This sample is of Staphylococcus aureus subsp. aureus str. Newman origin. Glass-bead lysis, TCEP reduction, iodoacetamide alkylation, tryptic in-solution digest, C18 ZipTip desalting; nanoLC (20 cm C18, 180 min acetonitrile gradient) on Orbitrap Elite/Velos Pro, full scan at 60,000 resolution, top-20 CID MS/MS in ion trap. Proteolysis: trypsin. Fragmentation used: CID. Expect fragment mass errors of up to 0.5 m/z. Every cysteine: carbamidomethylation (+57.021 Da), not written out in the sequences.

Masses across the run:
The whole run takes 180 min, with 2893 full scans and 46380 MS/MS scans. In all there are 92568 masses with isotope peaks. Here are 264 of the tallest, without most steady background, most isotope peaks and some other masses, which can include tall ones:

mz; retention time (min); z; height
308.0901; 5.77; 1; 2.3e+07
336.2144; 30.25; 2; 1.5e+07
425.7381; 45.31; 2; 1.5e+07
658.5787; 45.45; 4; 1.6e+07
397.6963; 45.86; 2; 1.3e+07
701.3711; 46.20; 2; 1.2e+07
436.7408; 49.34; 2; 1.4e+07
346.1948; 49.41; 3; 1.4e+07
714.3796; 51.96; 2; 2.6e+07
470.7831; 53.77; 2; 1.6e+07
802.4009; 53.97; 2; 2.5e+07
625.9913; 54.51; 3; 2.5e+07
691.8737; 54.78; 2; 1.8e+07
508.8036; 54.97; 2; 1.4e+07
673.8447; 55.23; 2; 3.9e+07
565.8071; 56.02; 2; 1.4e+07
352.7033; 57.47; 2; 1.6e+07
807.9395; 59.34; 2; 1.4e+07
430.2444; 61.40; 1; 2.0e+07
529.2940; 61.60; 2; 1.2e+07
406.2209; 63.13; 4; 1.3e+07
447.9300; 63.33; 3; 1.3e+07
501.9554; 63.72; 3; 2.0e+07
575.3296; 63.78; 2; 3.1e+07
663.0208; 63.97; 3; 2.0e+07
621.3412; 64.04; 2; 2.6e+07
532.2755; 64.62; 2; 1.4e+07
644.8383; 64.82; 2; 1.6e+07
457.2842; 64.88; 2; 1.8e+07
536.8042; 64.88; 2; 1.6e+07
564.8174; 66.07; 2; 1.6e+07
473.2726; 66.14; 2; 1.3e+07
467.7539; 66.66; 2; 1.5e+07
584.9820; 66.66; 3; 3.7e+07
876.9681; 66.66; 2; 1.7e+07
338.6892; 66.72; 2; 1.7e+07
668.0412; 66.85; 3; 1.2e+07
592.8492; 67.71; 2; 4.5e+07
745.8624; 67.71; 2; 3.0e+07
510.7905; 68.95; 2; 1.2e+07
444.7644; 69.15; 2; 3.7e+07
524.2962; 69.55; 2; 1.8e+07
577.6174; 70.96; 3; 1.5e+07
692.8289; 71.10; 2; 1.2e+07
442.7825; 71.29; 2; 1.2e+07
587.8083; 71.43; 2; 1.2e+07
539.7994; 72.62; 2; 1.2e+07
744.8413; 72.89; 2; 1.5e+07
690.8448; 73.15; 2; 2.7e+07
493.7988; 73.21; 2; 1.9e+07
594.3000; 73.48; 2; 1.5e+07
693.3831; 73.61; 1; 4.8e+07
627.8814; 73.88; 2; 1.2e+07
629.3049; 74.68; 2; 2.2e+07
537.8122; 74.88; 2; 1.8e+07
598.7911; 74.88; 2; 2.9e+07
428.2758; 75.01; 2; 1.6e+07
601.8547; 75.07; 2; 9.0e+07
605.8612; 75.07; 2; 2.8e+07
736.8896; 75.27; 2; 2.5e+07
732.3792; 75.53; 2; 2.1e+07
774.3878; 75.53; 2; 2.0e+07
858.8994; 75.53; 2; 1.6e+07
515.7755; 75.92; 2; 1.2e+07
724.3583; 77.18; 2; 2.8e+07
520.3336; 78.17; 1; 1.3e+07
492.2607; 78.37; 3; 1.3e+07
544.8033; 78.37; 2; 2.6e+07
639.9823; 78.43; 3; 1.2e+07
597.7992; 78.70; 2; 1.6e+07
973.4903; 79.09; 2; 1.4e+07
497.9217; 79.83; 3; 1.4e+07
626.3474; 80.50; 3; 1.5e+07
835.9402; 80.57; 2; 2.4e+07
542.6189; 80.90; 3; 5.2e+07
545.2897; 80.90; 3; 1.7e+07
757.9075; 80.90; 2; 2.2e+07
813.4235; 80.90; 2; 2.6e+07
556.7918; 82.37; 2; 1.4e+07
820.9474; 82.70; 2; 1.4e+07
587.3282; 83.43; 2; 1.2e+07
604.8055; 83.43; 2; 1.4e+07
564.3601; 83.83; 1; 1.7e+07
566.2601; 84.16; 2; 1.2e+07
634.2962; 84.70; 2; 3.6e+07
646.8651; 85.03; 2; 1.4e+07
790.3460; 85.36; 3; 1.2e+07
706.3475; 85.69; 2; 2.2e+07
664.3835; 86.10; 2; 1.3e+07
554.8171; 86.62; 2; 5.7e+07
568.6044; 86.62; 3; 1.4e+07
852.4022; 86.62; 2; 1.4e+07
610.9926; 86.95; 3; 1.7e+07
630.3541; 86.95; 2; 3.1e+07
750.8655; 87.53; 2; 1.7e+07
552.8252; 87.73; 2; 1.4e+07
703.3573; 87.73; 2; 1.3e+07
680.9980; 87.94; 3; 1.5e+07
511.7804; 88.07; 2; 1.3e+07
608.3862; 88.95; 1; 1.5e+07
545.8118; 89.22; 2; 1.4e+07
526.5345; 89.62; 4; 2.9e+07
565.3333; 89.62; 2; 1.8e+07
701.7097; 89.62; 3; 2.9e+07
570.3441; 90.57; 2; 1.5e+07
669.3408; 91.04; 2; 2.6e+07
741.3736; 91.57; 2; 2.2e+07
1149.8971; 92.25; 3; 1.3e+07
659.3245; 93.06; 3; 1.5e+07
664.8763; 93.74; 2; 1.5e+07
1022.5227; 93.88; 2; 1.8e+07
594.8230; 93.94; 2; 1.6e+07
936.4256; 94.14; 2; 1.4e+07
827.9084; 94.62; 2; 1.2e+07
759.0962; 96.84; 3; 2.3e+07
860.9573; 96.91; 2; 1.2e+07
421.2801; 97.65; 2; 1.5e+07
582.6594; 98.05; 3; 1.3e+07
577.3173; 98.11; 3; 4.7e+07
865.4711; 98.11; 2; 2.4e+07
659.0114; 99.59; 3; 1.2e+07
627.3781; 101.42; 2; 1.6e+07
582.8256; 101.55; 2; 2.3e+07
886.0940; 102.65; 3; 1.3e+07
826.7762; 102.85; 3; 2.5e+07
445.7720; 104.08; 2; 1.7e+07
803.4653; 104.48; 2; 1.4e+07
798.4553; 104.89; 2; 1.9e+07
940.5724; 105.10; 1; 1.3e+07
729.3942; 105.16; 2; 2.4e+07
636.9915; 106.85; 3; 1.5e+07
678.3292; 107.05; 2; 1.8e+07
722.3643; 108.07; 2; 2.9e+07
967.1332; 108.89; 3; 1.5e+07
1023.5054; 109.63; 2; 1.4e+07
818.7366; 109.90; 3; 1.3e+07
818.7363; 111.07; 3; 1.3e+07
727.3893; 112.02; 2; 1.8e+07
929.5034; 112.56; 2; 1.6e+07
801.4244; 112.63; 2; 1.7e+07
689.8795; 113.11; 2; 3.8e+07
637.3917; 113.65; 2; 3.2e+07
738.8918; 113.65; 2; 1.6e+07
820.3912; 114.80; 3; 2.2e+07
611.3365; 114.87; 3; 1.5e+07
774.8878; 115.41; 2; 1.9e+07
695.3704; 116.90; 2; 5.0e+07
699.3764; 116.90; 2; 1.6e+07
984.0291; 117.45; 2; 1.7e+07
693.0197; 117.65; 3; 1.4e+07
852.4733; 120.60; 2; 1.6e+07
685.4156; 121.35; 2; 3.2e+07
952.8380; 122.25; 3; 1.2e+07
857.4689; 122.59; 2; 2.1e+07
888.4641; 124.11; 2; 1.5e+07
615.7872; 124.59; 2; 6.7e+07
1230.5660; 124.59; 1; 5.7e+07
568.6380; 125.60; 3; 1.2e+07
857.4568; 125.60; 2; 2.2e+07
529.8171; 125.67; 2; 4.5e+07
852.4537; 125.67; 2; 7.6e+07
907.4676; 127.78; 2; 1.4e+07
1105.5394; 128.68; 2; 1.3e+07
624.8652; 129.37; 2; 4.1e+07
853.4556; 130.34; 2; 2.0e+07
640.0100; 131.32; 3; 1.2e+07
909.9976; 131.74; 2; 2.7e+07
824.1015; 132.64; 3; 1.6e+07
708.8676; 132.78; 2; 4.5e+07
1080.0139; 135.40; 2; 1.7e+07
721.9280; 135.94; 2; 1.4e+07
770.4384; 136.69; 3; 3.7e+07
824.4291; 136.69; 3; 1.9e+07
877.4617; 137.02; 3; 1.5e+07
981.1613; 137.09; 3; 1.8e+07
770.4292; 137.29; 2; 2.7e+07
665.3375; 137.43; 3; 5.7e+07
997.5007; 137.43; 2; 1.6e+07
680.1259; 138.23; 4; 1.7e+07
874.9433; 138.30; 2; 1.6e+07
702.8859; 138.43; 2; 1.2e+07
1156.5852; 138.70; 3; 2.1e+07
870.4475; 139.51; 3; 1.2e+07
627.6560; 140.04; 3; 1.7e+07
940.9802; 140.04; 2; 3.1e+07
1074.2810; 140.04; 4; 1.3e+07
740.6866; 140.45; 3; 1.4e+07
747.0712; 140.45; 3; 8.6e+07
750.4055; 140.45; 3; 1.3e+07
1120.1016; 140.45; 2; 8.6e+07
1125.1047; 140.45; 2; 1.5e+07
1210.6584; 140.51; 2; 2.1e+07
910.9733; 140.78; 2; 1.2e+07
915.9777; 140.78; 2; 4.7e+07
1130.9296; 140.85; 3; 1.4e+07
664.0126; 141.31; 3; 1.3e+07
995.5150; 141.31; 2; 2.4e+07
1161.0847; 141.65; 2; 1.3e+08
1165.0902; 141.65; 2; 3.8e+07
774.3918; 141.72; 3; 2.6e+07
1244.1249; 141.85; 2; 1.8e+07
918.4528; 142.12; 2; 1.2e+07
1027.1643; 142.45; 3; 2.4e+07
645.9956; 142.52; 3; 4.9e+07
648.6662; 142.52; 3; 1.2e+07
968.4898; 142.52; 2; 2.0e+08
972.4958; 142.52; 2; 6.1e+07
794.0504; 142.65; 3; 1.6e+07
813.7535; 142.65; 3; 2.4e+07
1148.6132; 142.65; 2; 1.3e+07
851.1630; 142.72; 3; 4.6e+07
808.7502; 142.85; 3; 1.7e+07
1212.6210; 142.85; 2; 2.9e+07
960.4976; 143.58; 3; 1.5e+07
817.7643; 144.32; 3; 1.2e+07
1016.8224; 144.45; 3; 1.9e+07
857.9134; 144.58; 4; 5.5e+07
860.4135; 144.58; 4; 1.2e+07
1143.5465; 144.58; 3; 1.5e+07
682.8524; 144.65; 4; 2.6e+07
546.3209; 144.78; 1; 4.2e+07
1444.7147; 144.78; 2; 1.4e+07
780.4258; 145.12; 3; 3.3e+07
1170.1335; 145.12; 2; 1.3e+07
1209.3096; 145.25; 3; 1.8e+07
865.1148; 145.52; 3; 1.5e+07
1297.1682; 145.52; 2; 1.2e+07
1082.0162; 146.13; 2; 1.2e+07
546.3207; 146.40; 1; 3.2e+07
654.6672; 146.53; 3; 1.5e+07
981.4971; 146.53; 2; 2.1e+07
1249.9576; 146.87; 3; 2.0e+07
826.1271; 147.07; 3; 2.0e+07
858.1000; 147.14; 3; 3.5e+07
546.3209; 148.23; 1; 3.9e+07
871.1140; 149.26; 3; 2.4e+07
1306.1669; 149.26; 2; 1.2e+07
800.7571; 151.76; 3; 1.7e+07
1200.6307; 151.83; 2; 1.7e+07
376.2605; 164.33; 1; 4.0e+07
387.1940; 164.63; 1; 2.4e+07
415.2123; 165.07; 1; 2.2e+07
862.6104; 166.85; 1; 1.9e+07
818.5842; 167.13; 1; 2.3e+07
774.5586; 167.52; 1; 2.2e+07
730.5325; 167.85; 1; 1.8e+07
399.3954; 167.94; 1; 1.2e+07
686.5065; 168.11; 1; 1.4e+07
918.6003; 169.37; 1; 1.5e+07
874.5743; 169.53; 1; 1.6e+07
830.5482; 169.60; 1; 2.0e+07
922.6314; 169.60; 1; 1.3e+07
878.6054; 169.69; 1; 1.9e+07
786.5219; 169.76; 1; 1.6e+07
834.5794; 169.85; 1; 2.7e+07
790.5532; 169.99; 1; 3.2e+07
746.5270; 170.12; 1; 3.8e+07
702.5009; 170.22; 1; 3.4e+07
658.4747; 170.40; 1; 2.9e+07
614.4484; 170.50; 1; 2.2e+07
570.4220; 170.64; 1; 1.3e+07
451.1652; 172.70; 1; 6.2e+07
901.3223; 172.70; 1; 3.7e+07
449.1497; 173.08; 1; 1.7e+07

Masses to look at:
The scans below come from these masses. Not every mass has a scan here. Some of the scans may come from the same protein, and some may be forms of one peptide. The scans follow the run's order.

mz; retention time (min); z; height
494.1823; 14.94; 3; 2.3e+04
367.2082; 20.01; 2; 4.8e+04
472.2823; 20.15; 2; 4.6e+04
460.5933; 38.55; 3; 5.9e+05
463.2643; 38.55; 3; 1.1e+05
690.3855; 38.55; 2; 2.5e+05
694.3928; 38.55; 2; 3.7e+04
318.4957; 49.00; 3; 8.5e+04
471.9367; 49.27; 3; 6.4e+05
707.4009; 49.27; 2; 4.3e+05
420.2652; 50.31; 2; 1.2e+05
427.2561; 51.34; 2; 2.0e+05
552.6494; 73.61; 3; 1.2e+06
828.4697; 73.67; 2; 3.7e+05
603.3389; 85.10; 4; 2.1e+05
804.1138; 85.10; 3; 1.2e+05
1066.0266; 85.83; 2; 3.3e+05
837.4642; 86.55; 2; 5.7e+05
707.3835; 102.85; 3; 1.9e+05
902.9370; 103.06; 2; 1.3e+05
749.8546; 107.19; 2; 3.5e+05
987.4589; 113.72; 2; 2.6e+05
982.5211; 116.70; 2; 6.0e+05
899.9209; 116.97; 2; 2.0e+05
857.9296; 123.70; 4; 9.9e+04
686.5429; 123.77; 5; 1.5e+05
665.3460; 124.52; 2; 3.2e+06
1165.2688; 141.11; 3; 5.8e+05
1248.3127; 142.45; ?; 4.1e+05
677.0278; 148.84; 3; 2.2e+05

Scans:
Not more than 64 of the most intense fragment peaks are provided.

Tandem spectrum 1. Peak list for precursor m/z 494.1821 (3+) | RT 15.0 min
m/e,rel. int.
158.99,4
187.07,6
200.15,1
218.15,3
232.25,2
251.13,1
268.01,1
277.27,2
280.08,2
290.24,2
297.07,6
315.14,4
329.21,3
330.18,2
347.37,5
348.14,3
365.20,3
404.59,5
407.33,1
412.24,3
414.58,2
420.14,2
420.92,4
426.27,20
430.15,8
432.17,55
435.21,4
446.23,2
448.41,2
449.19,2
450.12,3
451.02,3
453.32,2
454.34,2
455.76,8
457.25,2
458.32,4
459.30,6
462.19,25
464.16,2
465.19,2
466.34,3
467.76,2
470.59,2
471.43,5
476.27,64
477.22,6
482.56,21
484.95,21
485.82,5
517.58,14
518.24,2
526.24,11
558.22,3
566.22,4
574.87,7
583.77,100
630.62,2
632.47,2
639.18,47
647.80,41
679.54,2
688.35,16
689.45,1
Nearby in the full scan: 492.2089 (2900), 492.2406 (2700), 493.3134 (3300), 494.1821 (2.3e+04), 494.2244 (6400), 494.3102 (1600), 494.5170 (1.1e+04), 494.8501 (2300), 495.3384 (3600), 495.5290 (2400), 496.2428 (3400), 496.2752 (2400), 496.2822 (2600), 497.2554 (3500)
Leading candidate: DAQDQDNDDHGGGH
Chance of being right: 99%
From: Probable quinol oxidase subunit 2 (qoxA, Q99V36)
Ion assignments: 462.19 (y9²⁺), 526.24 (y10²⁺ +Q), 583.77 (y11²⁺ +D), 647.80 (y12²⁺ +Q), 432.17 (y12³⁺), 187.07 (b2 +DA), 315.14 (b3 +Q), 430.15 (b4 +D), 558.22 (b5 +Q), 446.23 (y5-H2O), 426.27 (y12-H2O³⁺), 297.07 (b3-H2O), 158.99 (a2), 517.58 (y10-H2O²⁺ or y10-NH3²⁺)

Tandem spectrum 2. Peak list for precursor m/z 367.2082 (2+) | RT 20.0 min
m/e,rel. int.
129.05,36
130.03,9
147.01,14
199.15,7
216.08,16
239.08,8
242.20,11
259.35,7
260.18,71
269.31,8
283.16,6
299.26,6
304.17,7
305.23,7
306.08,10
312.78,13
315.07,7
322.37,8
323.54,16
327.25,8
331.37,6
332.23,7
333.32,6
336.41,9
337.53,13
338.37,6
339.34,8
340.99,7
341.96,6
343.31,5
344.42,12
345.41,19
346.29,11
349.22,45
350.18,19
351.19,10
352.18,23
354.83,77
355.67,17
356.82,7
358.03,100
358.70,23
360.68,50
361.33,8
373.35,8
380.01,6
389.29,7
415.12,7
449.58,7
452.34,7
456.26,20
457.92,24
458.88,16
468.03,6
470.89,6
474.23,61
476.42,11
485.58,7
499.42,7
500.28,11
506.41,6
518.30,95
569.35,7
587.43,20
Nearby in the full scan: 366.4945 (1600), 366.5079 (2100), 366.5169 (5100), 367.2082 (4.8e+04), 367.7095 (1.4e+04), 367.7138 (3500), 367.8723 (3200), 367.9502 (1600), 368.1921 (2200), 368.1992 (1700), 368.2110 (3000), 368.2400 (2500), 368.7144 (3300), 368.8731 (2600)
Leading candidate: SGDTLIK
Chance of being right: 95%
From: Beta-lactamase (blaZ, P00807)
Ion assignments: 147.01 (y1 +K), 373.35 (y3 +LI), 587.43 (b6), 129.05 (y1-H2O), 569.35 (b6-H2O), 242.20 (y2-H2O or b3-H2O), 260.18 (y2 or b3), 456.26 (b5-H2O or y4-H2O), 474.23 (y4 or b5), 358.03 (precursor-H2O²⁺)

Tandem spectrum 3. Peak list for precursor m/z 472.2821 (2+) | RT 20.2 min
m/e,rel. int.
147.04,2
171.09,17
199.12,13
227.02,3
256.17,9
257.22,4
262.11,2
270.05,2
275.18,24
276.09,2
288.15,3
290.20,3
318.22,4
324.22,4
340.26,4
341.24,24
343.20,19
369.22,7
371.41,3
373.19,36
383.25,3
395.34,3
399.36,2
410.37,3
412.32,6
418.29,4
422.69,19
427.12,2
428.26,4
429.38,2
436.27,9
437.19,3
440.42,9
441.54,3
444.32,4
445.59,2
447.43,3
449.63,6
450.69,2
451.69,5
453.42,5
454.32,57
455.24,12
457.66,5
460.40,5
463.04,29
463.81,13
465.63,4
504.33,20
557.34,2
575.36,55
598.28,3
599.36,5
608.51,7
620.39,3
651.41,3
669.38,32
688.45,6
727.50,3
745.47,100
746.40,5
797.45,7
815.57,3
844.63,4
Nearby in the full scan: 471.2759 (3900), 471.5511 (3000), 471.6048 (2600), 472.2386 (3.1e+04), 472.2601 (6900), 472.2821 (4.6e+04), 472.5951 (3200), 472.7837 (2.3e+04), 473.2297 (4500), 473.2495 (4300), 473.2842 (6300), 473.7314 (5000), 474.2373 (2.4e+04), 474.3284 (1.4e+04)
Leading candidate: VVGIAGGDKK
Chance of being right: 99%
From: Uncharacterized protein (NWMN_2091, A0A0H3KI57)
Ion assignments: 147.04 (y1 +K), 275.18 (y2 +K), 504.33 (y5 +GGD), 575.36 (y6 +A), 688.45 (y7 +I), 745.47 (y8 +G), 422.69 (y9²⁺ +V), 199.12 (b2 +VV), 256.17 (b3 +G), 369.22 (b4 +I), 440.42 (b5 +A), 669.38 (b8 +GGD), 797.45 (b9 +K), 557.34 (y6-H2O), 727.50 (y8-H2O), 651.41 (b8-H2O), 171.09 (a2), 341.24 (a4), 412.32 (a5), 373.19 (y8²⁺ or y3-NH3), 441.54 (b5 M+1), 746.40 (y8 M+1)

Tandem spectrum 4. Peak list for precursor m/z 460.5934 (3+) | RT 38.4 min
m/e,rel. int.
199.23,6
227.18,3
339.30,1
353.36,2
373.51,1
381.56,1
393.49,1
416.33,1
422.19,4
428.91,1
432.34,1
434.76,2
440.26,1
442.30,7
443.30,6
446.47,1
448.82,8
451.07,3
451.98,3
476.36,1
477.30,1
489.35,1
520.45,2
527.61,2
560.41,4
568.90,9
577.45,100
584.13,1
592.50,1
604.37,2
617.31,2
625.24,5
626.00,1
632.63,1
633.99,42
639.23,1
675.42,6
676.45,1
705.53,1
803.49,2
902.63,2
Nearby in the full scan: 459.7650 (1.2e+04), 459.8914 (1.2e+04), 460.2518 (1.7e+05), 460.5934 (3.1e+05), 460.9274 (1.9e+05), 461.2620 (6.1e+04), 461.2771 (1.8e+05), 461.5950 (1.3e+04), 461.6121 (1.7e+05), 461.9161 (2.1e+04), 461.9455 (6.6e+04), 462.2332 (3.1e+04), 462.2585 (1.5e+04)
Leading candidate: IINHVQADQITK
Chance of being right: 99%
From: Uncharacterized protein (NWMN_2091, A0A0H3KI57)
Ion assignments: 604.37 (y5), 675.42 (y6 +A), 803.49 (y7 +Q), 633.99 (y11²⁺), 227.18 (b2 +II), 353.36 (b6²⁺), 560.41 (b5-NH3), 199.23 (a2), 577.45 (y10²⁺ or b5), 676.45 (y6 M+1)

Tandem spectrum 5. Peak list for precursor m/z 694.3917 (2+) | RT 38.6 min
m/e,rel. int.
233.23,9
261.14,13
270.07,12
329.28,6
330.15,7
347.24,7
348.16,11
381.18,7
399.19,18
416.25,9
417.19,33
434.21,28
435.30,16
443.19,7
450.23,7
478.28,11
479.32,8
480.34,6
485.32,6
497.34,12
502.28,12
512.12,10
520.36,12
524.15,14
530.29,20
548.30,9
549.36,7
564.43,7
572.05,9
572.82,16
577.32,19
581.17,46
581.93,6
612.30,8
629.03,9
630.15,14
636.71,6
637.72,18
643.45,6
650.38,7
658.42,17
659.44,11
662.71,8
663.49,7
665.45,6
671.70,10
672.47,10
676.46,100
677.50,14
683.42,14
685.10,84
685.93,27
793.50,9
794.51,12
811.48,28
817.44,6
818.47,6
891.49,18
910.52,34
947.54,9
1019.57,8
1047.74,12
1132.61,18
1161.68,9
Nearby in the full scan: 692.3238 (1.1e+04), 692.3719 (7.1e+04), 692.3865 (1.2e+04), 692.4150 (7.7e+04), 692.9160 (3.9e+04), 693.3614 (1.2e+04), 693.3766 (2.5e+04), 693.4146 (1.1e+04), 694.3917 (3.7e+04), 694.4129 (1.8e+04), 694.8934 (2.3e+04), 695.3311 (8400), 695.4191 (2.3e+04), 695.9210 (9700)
Compared with scan 4, the neutral mass is about 8.01 Da heavier. Shifted by that mass: scan 4's y5 to 612.30, y6 to 683.42, y7 to 811.48.
Leading candidate: IINHVQADQITK[Label:13C(6)15N(2)]
Chance of being right: 99%
From: Uncharacterized protein (NWMN_2091, A0A0H3KI57)
Ion assignments: 497.34 (y4), 612.30 (y5 +D), 683.42 (y6 +A), 811.48 (y7 +Q), 910.52 (y8 +V), 1161.68 (y10 +NH), 581.17 (y10²⁺), 478.28 (b4), 577.32 (b5 +V), 891.49 (b8 +QAD), 1019.57 (b9 +Q), 1132.61 (b10 +I), 665.45 (y6-H2O), 450.23 (a4), 685.10 (precursor-H2O²⁺)

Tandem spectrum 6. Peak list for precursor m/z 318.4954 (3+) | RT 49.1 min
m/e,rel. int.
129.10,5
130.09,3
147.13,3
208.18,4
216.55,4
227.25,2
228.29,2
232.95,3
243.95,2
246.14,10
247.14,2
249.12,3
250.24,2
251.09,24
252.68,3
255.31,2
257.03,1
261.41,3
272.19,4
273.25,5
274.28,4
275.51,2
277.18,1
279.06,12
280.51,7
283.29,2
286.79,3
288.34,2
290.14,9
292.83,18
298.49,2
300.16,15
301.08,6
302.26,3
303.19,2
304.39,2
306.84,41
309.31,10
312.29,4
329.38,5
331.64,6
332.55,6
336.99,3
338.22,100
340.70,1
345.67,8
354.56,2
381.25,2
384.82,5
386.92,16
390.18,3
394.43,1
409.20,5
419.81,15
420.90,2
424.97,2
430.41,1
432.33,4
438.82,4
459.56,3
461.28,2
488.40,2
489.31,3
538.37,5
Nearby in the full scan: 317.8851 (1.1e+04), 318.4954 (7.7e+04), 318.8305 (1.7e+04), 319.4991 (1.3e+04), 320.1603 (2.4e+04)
Leading candidate: DYDKWVK
Chance of being right: 99%
From: Probable quinol oxidase subunit 2 (qoxA, Q99V36)
Ion assignments: 147.13 (y1 +K), 246.14 (y2 +V), 432.33 (y3 +W), 338.22 (y5²⁺ +DK), 419.81 (y6²⁺ +Y), 279.06 (b2 +DY), 345.67 (b5-H2O²⁺), 251.09 (a2)

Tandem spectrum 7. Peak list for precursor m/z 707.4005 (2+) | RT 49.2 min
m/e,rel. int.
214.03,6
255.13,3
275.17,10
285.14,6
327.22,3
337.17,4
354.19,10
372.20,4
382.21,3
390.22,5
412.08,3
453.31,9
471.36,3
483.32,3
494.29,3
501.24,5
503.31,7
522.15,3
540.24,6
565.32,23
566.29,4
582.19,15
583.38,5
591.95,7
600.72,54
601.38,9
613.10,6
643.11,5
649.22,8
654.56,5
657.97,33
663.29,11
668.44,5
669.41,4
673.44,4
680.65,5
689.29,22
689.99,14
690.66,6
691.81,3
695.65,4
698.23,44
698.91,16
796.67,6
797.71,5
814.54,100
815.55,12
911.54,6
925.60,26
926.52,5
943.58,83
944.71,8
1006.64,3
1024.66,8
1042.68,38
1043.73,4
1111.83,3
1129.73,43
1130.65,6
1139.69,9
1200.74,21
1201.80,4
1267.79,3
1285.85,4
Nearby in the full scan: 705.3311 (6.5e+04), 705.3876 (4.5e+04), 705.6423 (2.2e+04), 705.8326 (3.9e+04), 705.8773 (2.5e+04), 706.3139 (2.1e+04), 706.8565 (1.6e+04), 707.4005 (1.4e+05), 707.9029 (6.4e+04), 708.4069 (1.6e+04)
Leading candidate: VNASVEPTLIDKK
Chance of being right: 99%
From: Homoserine dehydrogenase (metL, A0A0H3K8E1)
Ion assignments: 275.17 (y2 +KK), 390.22 (y3 +D), 503.31 (y4 +I), 814.54 (y7 +PTL), 943.58 (y8 +E), 1042.68 (y9 +V), 1129.73 (y10 +S), 565.32 (y10²⁺), 1200.74 (y11 +A), 600.72 (y11²⁺), 657.97 (y12²⁺ +N), 285.14 (b3 +VNA), 372.20 (b4 +S), 471.36 (b5 +V), 911.54 (b9), 1024.66 (b10 +I), 1139.69 (b11 +D), 1267.79 (b12 +K), 925.60 (y8-H2O), 649.22 (y12-H2O²⁺), 354.19 (b4-H2O), 453.31 (b5-H2O), 1006.64 (b10-H2O), 698.23 (precursor-H2O²⁺), 815.55 (y7 M+1), 944.71 (y8 M+1), 1043.73 (y9 M+1), 1130.65 (y10 M+1), 1201.80 (y11 M+1)

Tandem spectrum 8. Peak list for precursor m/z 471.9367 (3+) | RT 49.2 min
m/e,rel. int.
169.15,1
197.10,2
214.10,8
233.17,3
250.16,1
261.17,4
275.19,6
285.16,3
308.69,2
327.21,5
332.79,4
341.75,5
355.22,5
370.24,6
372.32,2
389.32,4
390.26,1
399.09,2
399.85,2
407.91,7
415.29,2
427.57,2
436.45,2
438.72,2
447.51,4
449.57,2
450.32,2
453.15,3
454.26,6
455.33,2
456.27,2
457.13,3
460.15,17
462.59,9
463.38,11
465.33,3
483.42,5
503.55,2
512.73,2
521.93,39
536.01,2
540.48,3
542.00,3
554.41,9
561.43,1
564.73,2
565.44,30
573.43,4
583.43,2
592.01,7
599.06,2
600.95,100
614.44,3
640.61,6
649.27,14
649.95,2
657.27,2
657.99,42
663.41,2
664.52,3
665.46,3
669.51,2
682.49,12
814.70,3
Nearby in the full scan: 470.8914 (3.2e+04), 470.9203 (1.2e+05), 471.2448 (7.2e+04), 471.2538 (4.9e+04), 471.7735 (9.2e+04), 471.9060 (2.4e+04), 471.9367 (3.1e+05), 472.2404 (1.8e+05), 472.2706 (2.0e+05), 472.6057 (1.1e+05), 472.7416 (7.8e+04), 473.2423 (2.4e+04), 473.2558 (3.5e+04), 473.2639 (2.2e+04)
The same neutral mass as scan 7, at another charge and at about the same time. The peaks in common include that scan's b3, y2, y10²⁺, y11²⁺ and y12²⁺.
Leading candidate: VNASVEPTLIDKK
Chance of being right: 99%
From: Homoserine dehydrogenase (metL, A0A0H3K8E1)
Ion assignments: 275.19 (y2 +KK), 407.91 (y7²⁺), 521.93 (y9²⁺ +VE), 565.44 (y10²⁺ +S), 600.95 (y11²⁺ +A), 657.99 (y12²⁺ +N), 214.10 (b2 +VN), 285.16 (b3 +A), 463.38 (y8-H2O²⁺), 197.10 (b2-NH3), 454.26 (b5-NH3), 649.27 (y12-H2O²⁺ or y12-NH3²⁺), 455.33 (b5-NH3 M+1)

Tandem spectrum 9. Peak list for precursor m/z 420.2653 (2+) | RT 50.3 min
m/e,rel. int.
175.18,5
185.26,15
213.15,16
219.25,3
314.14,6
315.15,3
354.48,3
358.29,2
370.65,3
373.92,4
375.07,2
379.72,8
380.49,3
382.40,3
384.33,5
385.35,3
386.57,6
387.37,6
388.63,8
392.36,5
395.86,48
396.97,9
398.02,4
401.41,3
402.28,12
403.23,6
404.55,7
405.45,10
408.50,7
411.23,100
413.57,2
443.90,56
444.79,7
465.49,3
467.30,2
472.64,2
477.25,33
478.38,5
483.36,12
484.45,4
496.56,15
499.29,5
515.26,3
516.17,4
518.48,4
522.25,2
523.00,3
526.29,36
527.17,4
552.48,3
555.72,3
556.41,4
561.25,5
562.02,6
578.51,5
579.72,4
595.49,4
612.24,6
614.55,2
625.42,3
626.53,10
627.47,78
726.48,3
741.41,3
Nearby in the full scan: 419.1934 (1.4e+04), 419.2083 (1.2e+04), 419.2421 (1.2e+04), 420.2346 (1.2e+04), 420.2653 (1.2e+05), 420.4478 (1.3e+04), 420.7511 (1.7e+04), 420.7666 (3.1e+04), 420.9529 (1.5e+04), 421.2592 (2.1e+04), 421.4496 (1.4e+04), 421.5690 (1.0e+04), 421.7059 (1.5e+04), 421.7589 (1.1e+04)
Leading candidate: LVTEIVR[Label:13C(6)15N(4)]
Chance of being right: 99%
From: Glutamyl-aminopeptidase (NWMN_2354, A0A0H3KEZ7)
Ion assignments: 526.29 (y4), 627.47 (y5 +T), 726.48 (y6 +V), 213.15 (b2 +LV), 556.41 (b5 +TEI), 185.26 (y1 or a2), 411.23 (precursor-H2O²⁺), 527.17 (y4 M+1)

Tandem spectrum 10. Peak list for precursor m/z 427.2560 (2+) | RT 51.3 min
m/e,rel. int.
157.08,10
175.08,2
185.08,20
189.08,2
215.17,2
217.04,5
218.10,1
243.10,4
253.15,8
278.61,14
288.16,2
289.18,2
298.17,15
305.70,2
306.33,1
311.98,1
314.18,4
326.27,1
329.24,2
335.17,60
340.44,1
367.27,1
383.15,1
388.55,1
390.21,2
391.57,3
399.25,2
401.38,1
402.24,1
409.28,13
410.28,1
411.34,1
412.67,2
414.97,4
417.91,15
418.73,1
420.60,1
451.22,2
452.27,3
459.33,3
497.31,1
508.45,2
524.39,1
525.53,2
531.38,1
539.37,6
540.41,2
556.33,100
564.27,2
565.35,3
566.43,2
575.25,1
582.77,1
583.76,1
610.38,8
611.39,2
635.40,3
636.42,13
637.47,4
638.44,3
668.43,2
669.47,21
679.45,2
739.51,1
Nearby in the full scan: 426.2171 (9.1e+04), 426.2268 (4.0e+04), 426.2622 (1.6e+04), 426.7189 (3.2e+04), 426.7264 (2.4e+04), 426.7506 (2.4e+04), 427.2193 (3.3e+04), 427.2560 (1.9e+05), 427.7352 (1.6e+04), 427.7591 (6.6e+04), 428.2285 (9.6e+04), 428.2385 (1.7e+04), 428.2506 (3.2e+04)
Leading candidate: AILPFHR
Chance of being right: 99%
From: Homoserine dehydrogenase (metL, A0A0H3K8E1)
Ion assignments: 459.33 (y3 +FHR), 556.33 (y4 +P), 278.61 (y4²⁺), 669.47 (y5 +L), 335.17 (y5²⁺), 185.08 (b2 +AI), 298.17 (b3 +L), 679.45 (b6 +PFH), 539.37 (y4-NH3), 157.08 (a2 or y1-H2O), 540.41 (y4-NH3 M+1)

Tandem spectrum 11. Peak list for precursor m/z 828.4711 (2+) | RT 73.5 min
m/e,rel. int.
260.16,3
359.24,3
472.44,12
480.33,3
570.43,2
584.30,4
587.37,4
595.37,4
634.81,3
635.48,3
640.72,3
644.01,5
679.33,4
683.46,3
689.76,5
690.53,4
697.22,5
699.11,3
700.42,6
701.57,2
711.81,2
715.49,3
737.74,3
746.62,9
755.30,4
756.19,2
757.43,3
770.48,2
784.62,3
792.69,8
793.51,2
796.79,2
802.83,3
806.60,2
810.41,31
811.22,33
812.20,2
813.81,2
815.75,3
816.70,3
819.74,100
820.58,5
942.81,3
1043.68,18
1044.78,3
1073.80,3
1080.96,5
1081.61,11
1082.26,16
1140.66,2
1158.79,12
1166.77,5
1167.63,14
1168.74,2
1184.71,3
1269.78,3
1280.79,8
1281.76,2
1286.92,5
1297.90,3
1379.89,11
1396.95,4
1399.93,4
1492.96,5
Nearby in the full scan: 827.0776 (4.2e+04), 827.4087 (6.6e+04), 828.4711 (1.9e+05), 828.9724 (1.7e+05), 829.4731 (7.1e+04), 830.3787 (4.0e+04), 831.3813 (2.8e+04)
Leading candidate: QQIQDTLNKDIVIK
Chance of being right: 99%
From: Homoserine dehydrogenase (metL, A0A0H3K8E1)
Ion assignments: 260.16 (y2 +IK), 359.24 (y3 +V), 472.44 (y4 +I), 587.37 (y5 +D), 715.49 (y6 +K), 942.81 (y8 +LN), 1043.68 (y9 +T), 1158.79 (y10 +D), 1286.92 (y11 +Q), 644.01 (y11²⁺), 1399.93 (y12 +I), 1184.71 (b10), 1297.90 (b11 +I), 1396.95 (b12 +V), 570.43 (y5-NH3), 1140.66 (y10-H2O), 480.33 (b4-H2O), 595.37 (b5-H2O), 810.41 (b7-NH3), 1166.77 (b10-H2O), 1167.63 (b10-NH3), 1280.79 (b11-NH3), 1379.89 (b12-NH3), 1492.96 (b13-NH3), 746.62 (b13-H2O²⁺), 819.74 (precursor-H2O²⁺), 1044.78 (y9 M+1), 1168.74 (b10-NH3 M+1), 1281.76 (b11-NH3 M+1)

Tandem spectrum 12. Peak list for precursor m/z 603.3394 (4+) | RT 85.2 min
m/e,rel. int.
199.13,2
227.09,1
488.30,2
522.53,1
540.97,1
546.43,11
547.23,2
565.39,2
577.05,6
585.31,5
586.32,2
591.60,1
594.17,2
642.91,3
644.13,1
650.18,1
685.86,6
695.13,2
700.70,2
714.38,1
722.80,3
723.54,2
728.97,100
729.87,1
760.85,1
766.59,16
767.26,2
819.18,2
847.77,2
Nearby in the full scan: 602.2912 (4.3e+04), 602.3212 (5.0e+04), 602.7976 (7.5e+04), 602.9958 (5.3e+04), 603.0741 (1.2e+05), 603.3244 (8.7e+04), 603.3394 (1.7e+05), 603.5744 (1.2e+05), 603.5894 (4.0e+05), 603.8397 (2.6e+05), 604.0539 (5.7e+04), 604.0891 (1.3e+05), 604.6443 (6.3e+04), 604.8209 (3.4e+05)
Leading candidate: IIEENRQQIQDTLNKDIVIK
Chance of being right: 90%
From: Homoserine dehydrogenase (metL, A0A0H3K8E1)
Ion assignments: 642.91 (y16³⁺), 685.86 (y17³⁺ +E), 728.97 (y18³⁺ +E), 766.59 (y19³⁺ +I), 199.13 (a2)

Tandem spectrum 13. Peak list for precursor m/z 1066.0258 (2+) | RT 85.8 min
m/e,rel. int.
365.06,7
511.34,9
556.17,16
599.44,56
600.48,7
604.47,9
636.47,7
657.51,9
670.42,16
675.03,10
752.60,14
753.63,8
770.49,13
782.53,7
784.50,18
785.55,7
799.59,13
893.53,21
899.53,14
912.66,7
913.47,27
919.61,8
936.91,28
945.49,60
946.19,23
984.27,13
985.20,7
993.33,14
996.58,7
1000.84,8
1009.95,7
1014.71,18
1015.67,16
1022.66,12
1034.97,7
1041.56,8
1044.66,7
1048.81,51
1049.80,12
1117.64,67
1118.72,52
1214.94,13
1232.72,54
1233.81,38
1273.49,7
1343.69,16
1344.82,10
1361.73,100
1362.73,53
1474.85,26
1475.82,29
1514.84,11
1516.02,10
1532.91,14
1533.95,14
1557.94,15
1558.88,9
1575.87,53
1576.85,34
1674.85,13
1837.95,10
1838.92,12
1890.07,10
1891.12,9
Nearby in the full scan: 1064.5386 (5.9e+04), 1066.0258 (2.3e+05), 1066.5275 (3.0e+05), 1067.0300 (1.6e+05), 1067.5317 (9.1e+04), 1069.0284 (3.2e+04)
Leading candidate: IQSQVTIEDGFENAPHAFK
Chance of being right: 99%
From: Uncharacterized protein (NWMN_2091, A0A0H3KI57)
Ion assignments: 599.44 (y5), 670.42 (y6 +A), 784.50 (y7 +N), 913.47 (y8 +E), 1117.64 (y10 +GF), 1232.72 (y11 +D), 1361.73 (y12 +E), 1474.85 (y13 +I), 1575.87 (y14 +T), 1674.85 (y15 +V), 1890.07 (y17 +SQ), 945.49 (y17²⁺), 1009.95 (y18²⁺ +Q), 556.17 (b5), 657.51 (b6 +T), 770.49 (b7 +I), 899.53 (b8 +E), 1014.71 (b9 +D), 1532.91 (b14), 1837.95 (b17 +PHA), 919.61 (b17²⁺), 993.33 (b18²⁺ +F), 1343.69 (y12-H2O), 1557.94 (y14-H2O), 1000.84 (y18-H2O²⁺), 752.60 (b7-H2O), 996.58 (b9-H2O), 1514.84 (b14-H2O), 600.48 (y5 M+1), 785.55 (y7 M+1), 1118.72 (y10 M+1), 1233.81 (y11 M+1), 1344.82 (y12-H2O M+1), 1362.73 (y12 M+1), 1475.82 (y13 M+1), 1516.02 (b14-H2O M+1), 1533.95 (b14 M+1), 1558.88 (y14-H2O M+1), 1576.85 (y14 M+1), 1838.92 (b17 M+1), 1891.12 (y17 M+1)

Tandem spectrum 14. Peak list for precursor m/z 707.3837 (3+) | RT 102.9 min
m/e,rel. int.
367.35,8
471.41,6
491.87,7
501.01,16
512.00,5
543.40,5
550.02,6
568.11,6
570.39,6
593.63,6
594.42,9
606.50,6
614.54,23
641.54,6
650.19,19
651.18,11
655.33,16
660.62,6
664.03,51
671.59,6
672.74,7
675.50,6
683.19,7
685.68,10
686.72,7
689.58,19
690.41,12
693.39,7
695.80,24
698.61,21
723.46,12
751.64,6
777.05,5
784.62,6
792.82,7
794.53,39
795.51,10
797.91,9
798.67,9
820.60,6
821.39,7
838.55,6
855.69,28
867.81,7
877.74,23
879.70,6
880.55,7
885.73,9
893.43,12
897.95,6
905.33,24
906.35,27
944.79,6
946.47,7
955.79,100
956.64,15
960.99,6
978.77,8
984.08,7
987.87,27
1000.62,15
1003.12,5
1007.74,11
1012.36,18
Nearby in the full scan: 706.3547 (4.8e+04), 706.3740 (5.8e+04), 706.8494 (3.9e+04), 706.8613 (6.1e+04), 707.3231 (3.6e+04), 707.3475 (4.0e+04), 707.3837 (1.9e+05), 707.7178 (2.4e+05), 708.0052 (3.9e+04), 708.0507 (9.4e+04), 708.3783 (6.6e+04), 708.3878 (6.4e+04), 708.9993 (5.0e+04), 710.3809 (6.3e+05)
Leading candidate: RGISGVTLTDINVADQLGYK
Chance of being right: 99%
From: Homoserine dehydrogenase (metL, A0A0H3K8E1)
Ion assignments: 367.35 (y3 +GYK), 723.46 (y6 +DQL), 794.53 (y7 +A), 893.43 (y8 +V), 1007.74 (y9 +N), 471.41 (b5), 570.39 (b6 +V), 671.59 (b7 +T), 784.62 (b8 +L), 885.73 (b9 +T), 1000.62 (b10 +D), 501.01 (b10²⁺), 614.54 (b12²⁺ +IN), 664.03 (b13²⁺ +V), 877.74 (b17²⁺), 906.35 (b18²⁺ +G), 987.87 (b19²⁺ +Y), 978.77 (b19-H2O²⁺), 795.51 (y7 M+1)

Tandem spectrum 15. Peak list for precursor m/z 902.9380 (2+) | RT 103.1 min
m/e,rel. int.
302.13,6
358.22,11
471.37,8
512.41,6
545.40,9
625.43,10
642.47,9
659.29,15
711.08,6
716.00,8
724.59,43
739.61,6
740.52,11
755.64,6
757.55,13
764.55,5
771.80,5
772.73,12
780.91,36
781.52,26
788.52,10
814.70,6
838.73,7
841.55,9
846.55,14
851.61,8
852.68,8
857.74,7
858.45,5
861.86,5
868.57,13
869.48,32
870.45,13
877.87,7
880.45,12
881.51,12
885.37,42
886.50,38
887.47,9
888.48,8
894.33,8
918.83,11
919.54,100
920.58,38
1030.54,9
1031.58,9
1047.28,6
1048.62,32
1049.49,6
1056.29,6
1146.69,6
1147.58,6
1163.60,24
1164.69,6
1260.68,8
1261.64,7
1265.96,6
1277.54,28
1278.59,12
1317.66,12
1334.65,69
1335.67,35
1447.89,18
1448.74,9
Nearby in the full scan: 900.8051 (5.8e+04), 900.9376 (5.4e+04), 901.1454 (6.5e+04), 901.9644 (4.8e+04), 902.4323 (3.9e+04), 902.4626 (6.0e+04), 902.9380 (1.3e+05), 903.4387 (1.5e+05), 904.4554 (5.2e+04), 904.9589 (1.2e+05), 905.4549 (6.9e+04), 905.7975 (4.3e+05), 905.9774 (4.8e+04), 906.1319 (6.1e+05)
Leading candidate: LMILGNDEPYNNEFK[Label:13C(6)15N(2)]
Chance of being right: 99%
From: Probable quinol oxidase subunit 2 (qoxA, Q99V36)
Ion assignments: 302.13 (y2 +FK[Label:13C(6)15N(2)]), 545.40 (y4 +NE), 659.29 (y5 +N), 919.54 (y7 +PY), 1048.62 (y8 +E), 1163.60 (y9 +D), 1277.54 (y10 +N), 1334.65 (y11 +G), 1447.89 (y12 +L), 724.59 (y12²⁺), 780.91 (y13²⁺ +I), 846.55 (y14²⁺ +M), 358.22 (b3 +LMI), 471.37 (b4 +L), 642.47 (b6 +GN), 757.55 (b7 +D), 1146.69 (b10 +EPY), 1260.68 (b11 +N), 1030.54 (y8-H2O), 1317.66 (y11-NH3), 625.43 (b6-NH3), 739.61 (b7-H2O), 740.52 (b7-NH3), 868.57 (b8-H2O), 869.48 (b8-NH3), 858.45 (a8), 870.45 (b8-NH3 M+1), 920.58 (y7 M+1), 1049.49 (y8 M+1), 1164.69 (y9 M+1), 1261.64 (b11 M+1), 1278.59 (y10 M+1), 1335.67 (y11 M+1), 1448.74 (y12 M+1)

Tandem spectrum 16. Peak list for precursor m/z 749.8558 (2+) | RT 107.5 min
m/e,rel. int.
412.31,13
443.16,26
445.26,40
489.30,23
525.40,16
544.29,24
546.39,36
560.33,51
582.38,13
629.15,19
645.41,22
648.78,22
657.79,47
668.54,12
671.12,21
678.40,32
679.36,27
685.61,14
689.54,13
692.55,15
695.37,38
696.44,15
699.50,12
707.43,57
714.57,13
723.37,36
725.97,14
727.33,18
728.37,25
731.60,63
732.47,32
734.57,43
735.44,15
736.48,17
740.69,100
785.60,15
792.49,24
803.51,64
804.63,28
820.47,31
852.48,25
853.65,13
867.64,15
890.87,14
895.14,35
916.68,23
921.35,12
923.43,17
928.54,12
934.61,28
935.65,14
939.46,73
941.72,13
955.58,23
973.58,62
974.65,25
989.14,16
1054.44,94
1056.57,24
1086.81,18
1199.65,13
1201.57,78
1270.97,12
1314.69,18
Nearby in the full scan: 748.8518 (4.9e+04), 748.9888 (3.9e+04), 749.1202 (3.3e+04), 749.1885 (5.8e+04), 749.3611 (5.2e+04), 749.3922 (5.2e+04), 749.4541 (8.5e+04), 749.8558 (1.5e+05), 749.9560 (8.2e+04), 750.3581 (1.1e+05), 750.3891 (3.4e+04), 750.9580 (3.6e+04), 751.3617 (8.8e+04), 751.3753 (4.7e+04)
Leading candidate: ALIFDSEYDPYR[Label:13C(6)15N(4)]
Chance of being right: 99%
From: Elongation factor 4 (lepA, A6QHC7)
Ion assignments: 723.37 (y5), 852.48 (y6 +E), 939.46 (y7 +S), 1054.44 (y8 +D), 1201.57 (y9 +F), 657.79 (y10²⁺ +I), 714.57 (y11²⁺ +L), 445.26 (y3 or b4), 560.33 (y4 or b5), 1314.69 (y10 or b11), 740.69 (precursor-H2O²⁺), 853.65 (y6 M+1)

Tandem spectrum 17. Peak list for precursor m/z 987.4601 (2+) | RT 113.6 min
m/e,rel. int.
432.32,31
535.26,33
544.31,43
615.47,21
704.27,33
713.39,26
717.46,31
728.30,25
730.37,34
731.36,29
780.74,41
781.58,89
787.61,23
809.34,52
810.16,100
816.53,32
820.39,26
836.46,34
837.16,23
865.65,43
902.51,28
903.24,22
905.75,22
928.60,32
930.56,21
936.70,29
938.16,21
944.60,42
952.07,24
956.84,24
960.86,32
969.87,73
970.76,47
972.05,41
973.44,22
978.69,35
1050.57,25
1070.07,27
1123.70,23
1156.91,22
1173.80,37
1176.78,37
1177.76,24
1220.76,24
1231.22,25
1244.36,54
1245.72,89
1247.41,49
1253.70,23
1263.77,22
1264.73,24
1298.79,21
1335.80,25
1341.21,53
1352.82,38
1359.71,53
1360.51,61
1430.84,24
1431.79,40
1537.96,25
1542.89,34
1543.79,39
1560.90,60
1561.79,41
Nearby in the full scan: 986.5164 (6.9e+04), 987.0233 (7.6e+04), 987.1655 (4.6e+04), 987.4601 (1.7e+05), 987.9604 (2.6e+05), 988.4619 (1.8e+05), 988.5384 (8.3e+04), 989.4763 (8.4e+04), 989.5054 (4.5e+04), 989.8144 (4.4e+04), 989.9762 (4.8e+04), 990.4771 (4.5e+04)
Leading candidate: no peptide assigned

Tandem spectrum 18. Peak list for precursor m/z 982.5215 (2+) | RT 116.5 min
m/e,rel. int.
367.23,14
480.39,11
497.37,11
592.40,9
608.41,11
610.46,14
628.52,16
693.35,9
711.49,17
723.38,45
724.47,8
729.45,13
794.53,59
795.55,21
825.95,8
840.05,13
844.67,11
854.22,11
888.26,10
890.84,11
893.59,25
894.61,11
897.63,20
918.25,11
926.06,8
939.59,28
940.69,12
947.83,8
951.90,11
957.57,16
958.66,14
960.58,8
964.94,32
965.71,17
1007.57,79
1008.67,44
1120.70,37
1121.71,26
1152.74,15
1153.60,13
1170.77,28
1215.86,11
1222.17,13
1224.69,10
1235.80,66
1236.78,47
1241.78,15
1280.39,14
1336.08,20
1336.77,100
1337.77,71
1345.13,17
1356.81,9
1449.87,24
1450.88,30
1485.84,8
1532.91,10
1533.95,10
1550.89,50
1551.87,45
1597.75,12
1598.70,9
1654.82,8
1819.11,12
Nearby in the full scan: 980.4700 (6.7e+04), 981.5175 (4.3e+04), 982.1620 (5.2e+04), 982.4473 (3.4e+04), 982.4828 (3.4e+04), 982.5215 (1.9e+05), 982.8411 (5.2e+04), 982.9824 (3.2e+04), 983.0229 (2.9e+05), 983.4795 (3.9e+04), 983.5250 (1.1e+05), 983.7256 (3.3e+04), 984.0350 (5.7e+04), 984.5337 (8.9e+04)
Compared with scan 14, the neutral mass is about 156.10 Da lighter. The peaks in common include scan 14's y3, y6, y7, y8 and y9. Moved by the same mass: that scan's b8 to 628.52 (b7 here), b9 to 729.45 (b8 here), b10 to 844.67 (b9 here).
Leading candidate: GISGVTLTDINVADQLGYK
Chance of being right: 99%
From: Homoserine dehydrogenase (metL, A0A0H3K8E1)
Ion assignments: 367.23 (y3 +GYK), 480.39 (y4 +L), 608.41 (y5 +Q), 723.38 (y6 +D), 794.53 (y7 +A), 893.59 (y8 +V), 1007.57 (y9 +N), 1120.70 (y10 +I), 1235.80 (y11 +D), 1336.77 (y12 +T), 1449.87 (y13 +L), 1550.89 (y14 +T), 854.22 (y16²⁺ +GV), 897.63 (y17²⁺ +S), 628.52 (b7), 729.45 (b8 +T), 844.67 (b9 +D), 957.57 (b10 +I), 1170.77 (b12 +NV), 1241.78 (b13 +A), 1356.81 (b14 +D), 1654.82 (b17 +QLG), 1532.91 (y14-H2O), 497.37 (b6-H2O), 610.46 (b7-H2O), 711.49 (b8-H2O), 939.59 (b10-H2O), 1152.74 (b12-H2O), 1224.69 (b13-NH3), 724.47 (y6 M+1), 795.55 (y7 M+1), 894.61 (y8 M+1), 940.69 (b10-H2O M+1), 1008.67 (y9 M+1), 1121.71 (y10 M+1), 1153.60 (b12-H2O M+1), 1236.78 (y11 M+1), 1337.77 (y12 M+1), 1533.95 (y14-H2O M+1), 1551.87 (y14 M+1)

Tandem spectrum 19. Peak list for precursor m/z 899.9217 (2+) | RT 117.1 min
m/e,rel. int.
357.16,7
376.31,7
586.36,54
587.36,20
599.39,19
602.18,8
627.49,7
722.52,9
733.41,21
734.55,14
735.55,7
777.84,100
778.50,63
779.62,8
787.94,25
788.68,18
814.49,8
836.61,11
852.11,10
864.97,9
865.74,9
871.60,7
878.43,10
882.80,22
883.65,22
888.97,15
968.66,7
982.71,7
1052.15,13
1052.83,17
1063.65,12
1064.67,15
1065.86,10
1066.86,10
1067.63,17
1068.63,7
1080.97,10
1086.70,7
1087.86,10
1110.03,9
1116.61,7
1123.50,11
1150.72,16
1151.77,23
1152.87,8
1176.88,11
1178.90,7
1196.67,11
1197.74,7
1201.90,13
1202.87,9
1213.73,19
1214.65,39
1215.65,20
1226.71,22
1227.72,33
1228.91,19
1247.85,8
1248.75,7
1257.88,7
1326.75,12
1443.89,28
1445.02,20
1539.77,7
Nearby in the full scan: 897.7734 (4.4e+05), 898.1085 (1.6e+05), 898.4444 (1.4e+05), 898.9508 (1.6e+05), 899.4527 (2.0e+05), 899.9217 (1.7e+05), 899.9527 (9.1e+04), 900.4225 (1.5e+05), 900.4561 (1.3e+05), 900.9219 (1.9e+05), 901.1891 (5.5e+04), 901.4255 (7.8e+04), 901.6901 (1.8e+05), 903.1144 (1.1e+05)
Leading candidate: MNPMVYCGLFPIDNK
Chance of being right: 90%
From: Elongation factor 4 (lepA, A6QHC7)
Ion assignments: 376.31 (y3 +DNK), 586.36 (y5 +PI), 733.41 (y6 +F), 1063.65 (y9 +CGL), 1226.71 (y10 +Y), 777.84 (y13²⁺ +PMV), 1213.73 (b10), 878.43 (b7-H2O), 1196.67 (b10-NH3), 587.36 (y5 M+1), 1197.74 (b10-NH3 M+1)

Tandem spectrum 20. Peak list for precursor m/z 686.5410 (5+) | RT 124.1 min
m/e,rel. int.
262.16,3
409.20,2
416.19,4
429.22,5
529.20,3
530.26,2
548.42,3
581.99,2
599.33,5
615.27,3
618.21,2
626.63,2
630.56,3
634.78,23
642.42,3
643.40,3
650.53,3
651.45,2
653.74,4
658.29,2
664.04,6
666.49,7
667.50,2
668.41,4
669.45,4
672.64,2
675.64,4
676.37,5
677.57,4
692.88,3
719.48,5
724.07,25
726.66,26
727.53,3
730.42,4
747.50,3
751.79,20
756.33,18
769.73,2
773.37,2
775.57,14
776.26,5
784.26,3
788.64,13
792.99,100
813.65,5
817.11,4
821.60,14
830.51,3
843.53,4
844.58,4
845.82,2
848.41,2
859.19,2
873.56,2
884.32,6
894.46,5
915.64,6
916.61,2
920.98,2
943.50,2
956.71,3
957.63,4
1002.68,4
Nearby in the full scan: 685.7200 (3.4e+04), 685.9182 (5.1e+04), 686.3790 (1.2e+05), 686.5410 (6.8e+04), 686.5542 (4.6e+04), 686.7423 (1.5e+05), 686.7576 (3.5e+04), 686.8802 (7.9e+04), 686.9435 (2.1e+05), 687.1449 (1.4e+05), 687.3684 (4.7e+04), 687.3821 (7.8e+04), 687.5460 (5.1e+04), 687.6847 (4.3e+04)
Leading candidate: FNFELKDPNFTSEENMFKDVSDKPLIPAR
Chance of being right: 90%
From: Probable quinol oxidase subunit 2 (qoxA, Q99V36)
Ion assignments: 666.49 (y6), 726.66 (y19³⁺), 775.57 (y20³⁺ +F), 262.16 (b2 +FN), 409.20 (b3 +F), 894.46 (b7), 667.50 (y6 M+1)

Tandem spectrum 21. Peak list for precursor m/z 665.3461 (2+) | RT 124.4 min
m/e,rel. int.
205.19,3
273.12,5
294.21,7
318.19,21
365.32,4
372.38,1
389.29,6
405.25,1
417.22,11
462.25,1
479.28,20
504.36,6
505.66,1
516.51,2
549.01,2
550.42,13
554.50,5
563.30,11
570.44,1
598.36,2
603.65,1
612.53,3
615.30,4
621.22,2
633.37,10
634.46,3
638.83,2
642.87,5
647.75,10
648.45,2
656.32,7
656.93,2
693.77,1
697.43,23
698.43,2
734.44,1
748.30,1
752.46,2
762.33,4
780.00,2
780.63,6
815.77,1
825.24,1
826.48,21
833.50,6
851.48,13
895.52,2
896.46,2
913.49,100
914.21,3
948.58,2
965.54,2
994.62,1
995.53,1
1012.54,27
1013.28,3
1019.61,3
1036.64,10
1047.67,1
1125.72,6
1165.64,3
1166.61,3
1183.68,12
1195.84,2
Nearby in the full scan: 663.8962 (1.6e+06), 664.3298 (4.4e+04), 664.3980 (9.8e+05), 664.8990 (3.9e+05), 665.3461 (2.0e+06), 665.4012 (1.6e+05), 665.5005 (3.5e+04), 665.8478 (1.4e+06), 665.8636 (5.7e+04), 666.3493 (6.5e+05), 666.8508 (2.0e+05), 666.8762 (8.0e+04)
Leading candidate: GFLVSEFANAFK
Chance of being right: 99%
From: Uncharacterized protein (NWMN_2091, A0A0H3KI57)
Ion assignments: 294.21 (y2 +FK), 365.32 (y3 +A), 479.28 (y4 +N), 550.42 (y5 +A), 697.43 (y6 +F), 826.48 (y7 +E), 913.49 (y8 +S), 1012.54 (y9 +V), 1125.72 (y10 +L), 563.30 (y10²⁺), 205.19 (b2 +GF), 318.19 (b3 +L), 417.22 (b4 +V), 504.36 (b5 +S), 633.37 (b6 +E), 851.48 (b8 +FA), 965.54 (b9 +N), 1036.64 (b10 +A), 1183.68 (b11 +F), 895.52 (y8-H2O), 615.30 (b6-H2O), 833.50 (b8-H2O), 948.58 (b9-NH3), 1019.61 (b10-NH3), 1165.64 (b11-H2O), 1166.61 (b11-NH3), 389.29 (a4), 634.46 (b6 M+1), 698.43 (y6 M+1)

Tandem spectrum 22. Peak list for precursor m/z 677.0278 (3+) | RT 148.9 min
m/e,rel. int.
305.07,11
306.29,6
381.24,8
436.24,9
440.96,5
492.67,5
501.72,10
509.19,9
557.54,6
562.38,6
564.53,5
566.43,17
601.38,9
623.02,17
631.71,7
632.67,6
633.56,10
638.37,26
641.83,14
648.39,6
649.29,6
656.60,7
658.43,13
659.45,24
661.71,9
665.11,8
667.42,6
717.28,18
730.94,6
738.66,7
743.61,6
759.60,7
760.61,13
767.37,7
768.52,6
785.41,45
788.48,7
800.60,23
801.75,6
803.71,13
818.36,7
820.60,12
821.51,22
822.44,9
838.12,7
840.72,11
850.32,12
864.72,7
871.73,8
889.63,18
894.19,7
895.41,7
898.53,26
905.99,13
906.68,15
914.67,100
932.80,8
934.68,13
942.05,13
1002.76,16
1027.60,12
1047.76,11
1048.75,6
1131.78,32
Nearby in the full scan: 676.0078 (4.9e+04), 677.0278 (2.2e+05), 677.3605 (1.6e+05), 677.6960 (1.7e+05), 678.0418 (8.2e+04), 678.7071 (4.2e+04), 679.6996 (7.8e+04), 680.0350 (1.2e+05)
Leading candidate: QLNYVVTAIEIFEQYAK
Chance of being right: 99%
From: phosphomevalonate kinase (mvaK2, A0A0H3K785)
Ion assignments: 381.24 (y3 +YAK), 509.19 (y4 +Q), 638.37 (y5 +E), 785.41 (y6 +F), 898.53 (y7 +I), 1027.60 (y8 +E), 717.28 (b6), 818.36 (b7 +T), 889.63 (b8 +A), 1002.76 (b9 +I), 501.72 (b9²⁺), 1131.78 (b10 +E), 566.43 (b10²⁺), 623.02 (b11²⁺ +I), 906.68 (b15²⁺), 767.37 (y6-H2O), 601.38 (b5-NH3), 557.54 (b10-H2O²⁺), 942.05 (b16²⁺ or y16-H2O²⁺)

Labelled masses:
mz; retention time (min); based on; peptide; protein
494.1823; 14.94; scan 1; DAQDQDNDDHGGGH; qoxA
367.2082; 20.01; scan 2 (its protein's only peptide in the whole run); SGDTLIK; blaZ (rests on one peptide)
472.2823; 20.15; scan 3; VVGIAGGDKK; Uncharacterized protein (A0A0H3KI57)
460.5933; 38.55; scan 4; IINHVQADQITK; Uncharacterized protein (A0A0H3KI57)
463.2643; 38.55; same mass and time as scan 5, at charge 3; IINHVQADQITK[Label:13C(6)15N(2)]; Uncharacterized protein (A0A0H3KI57)
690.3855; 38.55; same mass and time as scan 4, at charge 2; IINHVQADQITK; Uncharacterized protein (A0A0H3KI57)
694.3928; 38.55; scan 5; IINHVQADQITK[Label:13C(6)15N(2)]; Uncharacterized protein (A0A0H3KI57)
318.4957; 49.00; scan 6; DYDKWVK; qoxA
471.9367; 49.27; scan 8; VNASVEPTLIDKK; metL
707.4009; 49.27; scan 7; VNASVEPTLIDKK; metL
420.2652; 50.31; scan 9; LVTEIVR[Label:13C(6)15N(4)]; Glutamyl-aminopeptidase (A0A0H3KEZ7)
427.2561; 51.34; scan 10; AILPFHR; metL
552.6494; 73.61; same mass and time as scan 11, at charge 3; QQIQDTLNKDIVIK; metL
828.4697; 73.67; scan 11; QQIQDTLNKDIVIK; metL
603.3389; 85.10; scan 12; IIEENRQQIQDTLNKDIVIK; metL
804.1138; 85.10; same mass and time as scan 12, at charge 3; IIEENRQQIQDTLNKDIVIK; metL
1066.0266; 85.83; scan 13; IQSQVTIEDGFENAPHAFK; Uncharacterized protein (A0A0H3KI57)
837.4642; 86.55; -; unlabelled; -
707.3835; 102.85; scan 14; RGISGVTLTDINVADQLGYK; metL
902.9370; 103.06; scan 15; LMILGNDEPYNNEFK[Label:13C(6)15N(2)]; qoxA
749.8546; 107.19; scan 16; ALIFDSEYDPYR[Label:13C(6)15N(4)]; lepA
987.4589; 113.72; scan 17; unlabelled; -
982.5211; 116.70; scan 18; GISGVTLTDINVADQLGYK; metL
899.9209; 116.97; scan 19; MNPMVYCGLFPIDNK; lepA
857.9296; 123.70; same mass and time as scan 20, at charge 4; FNFELKDPNFTSEENMFKDVSDKPLIPAR; qoxA
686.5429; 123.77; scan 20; FNFELKDPNFTSEENMFKDVSDKPLIPAR; qoxA
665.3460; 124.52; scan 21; GFLVSEFANAFK; Uncharacterized protein (A0A0H3KI57)
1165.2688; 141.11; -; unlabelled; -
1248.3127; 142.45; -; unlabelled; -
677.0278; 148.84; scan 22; QLNYVVTAIEIFEQYAK; mvaK2

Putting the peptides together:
- Scans 1, 6, 15 and 20: 4 peptides of Probable quinol oxidase subunit 2 (qoxA, Q99V36). These scans cover residues 221-227, 279-307, 323-337 and 353-366 of its 366 residues.
- Scans 3, 4, 5, 13 and 21: 4 peptides of Uncharacterized protein (NWMN_2091, A0A0H3KI57). These scans cover residues 99-110, 172-181, 272-283 and 298-316 of its 333 residues.
- Scans 7, 8, 10, 11, 12, 14 and 18: 6 peptides of Homoserine dehydrogenase (metL, A0A0H3K8E1). These scans cover residues 21-40, 226-245, 259-271 and 377-383 of its 426 residues.
- Scans 16 and 19: 2 peptides of Elongation factor 4 (lepA, A6QHC7). These scans cover residues 202-213 and 300-314 of its 607 residues.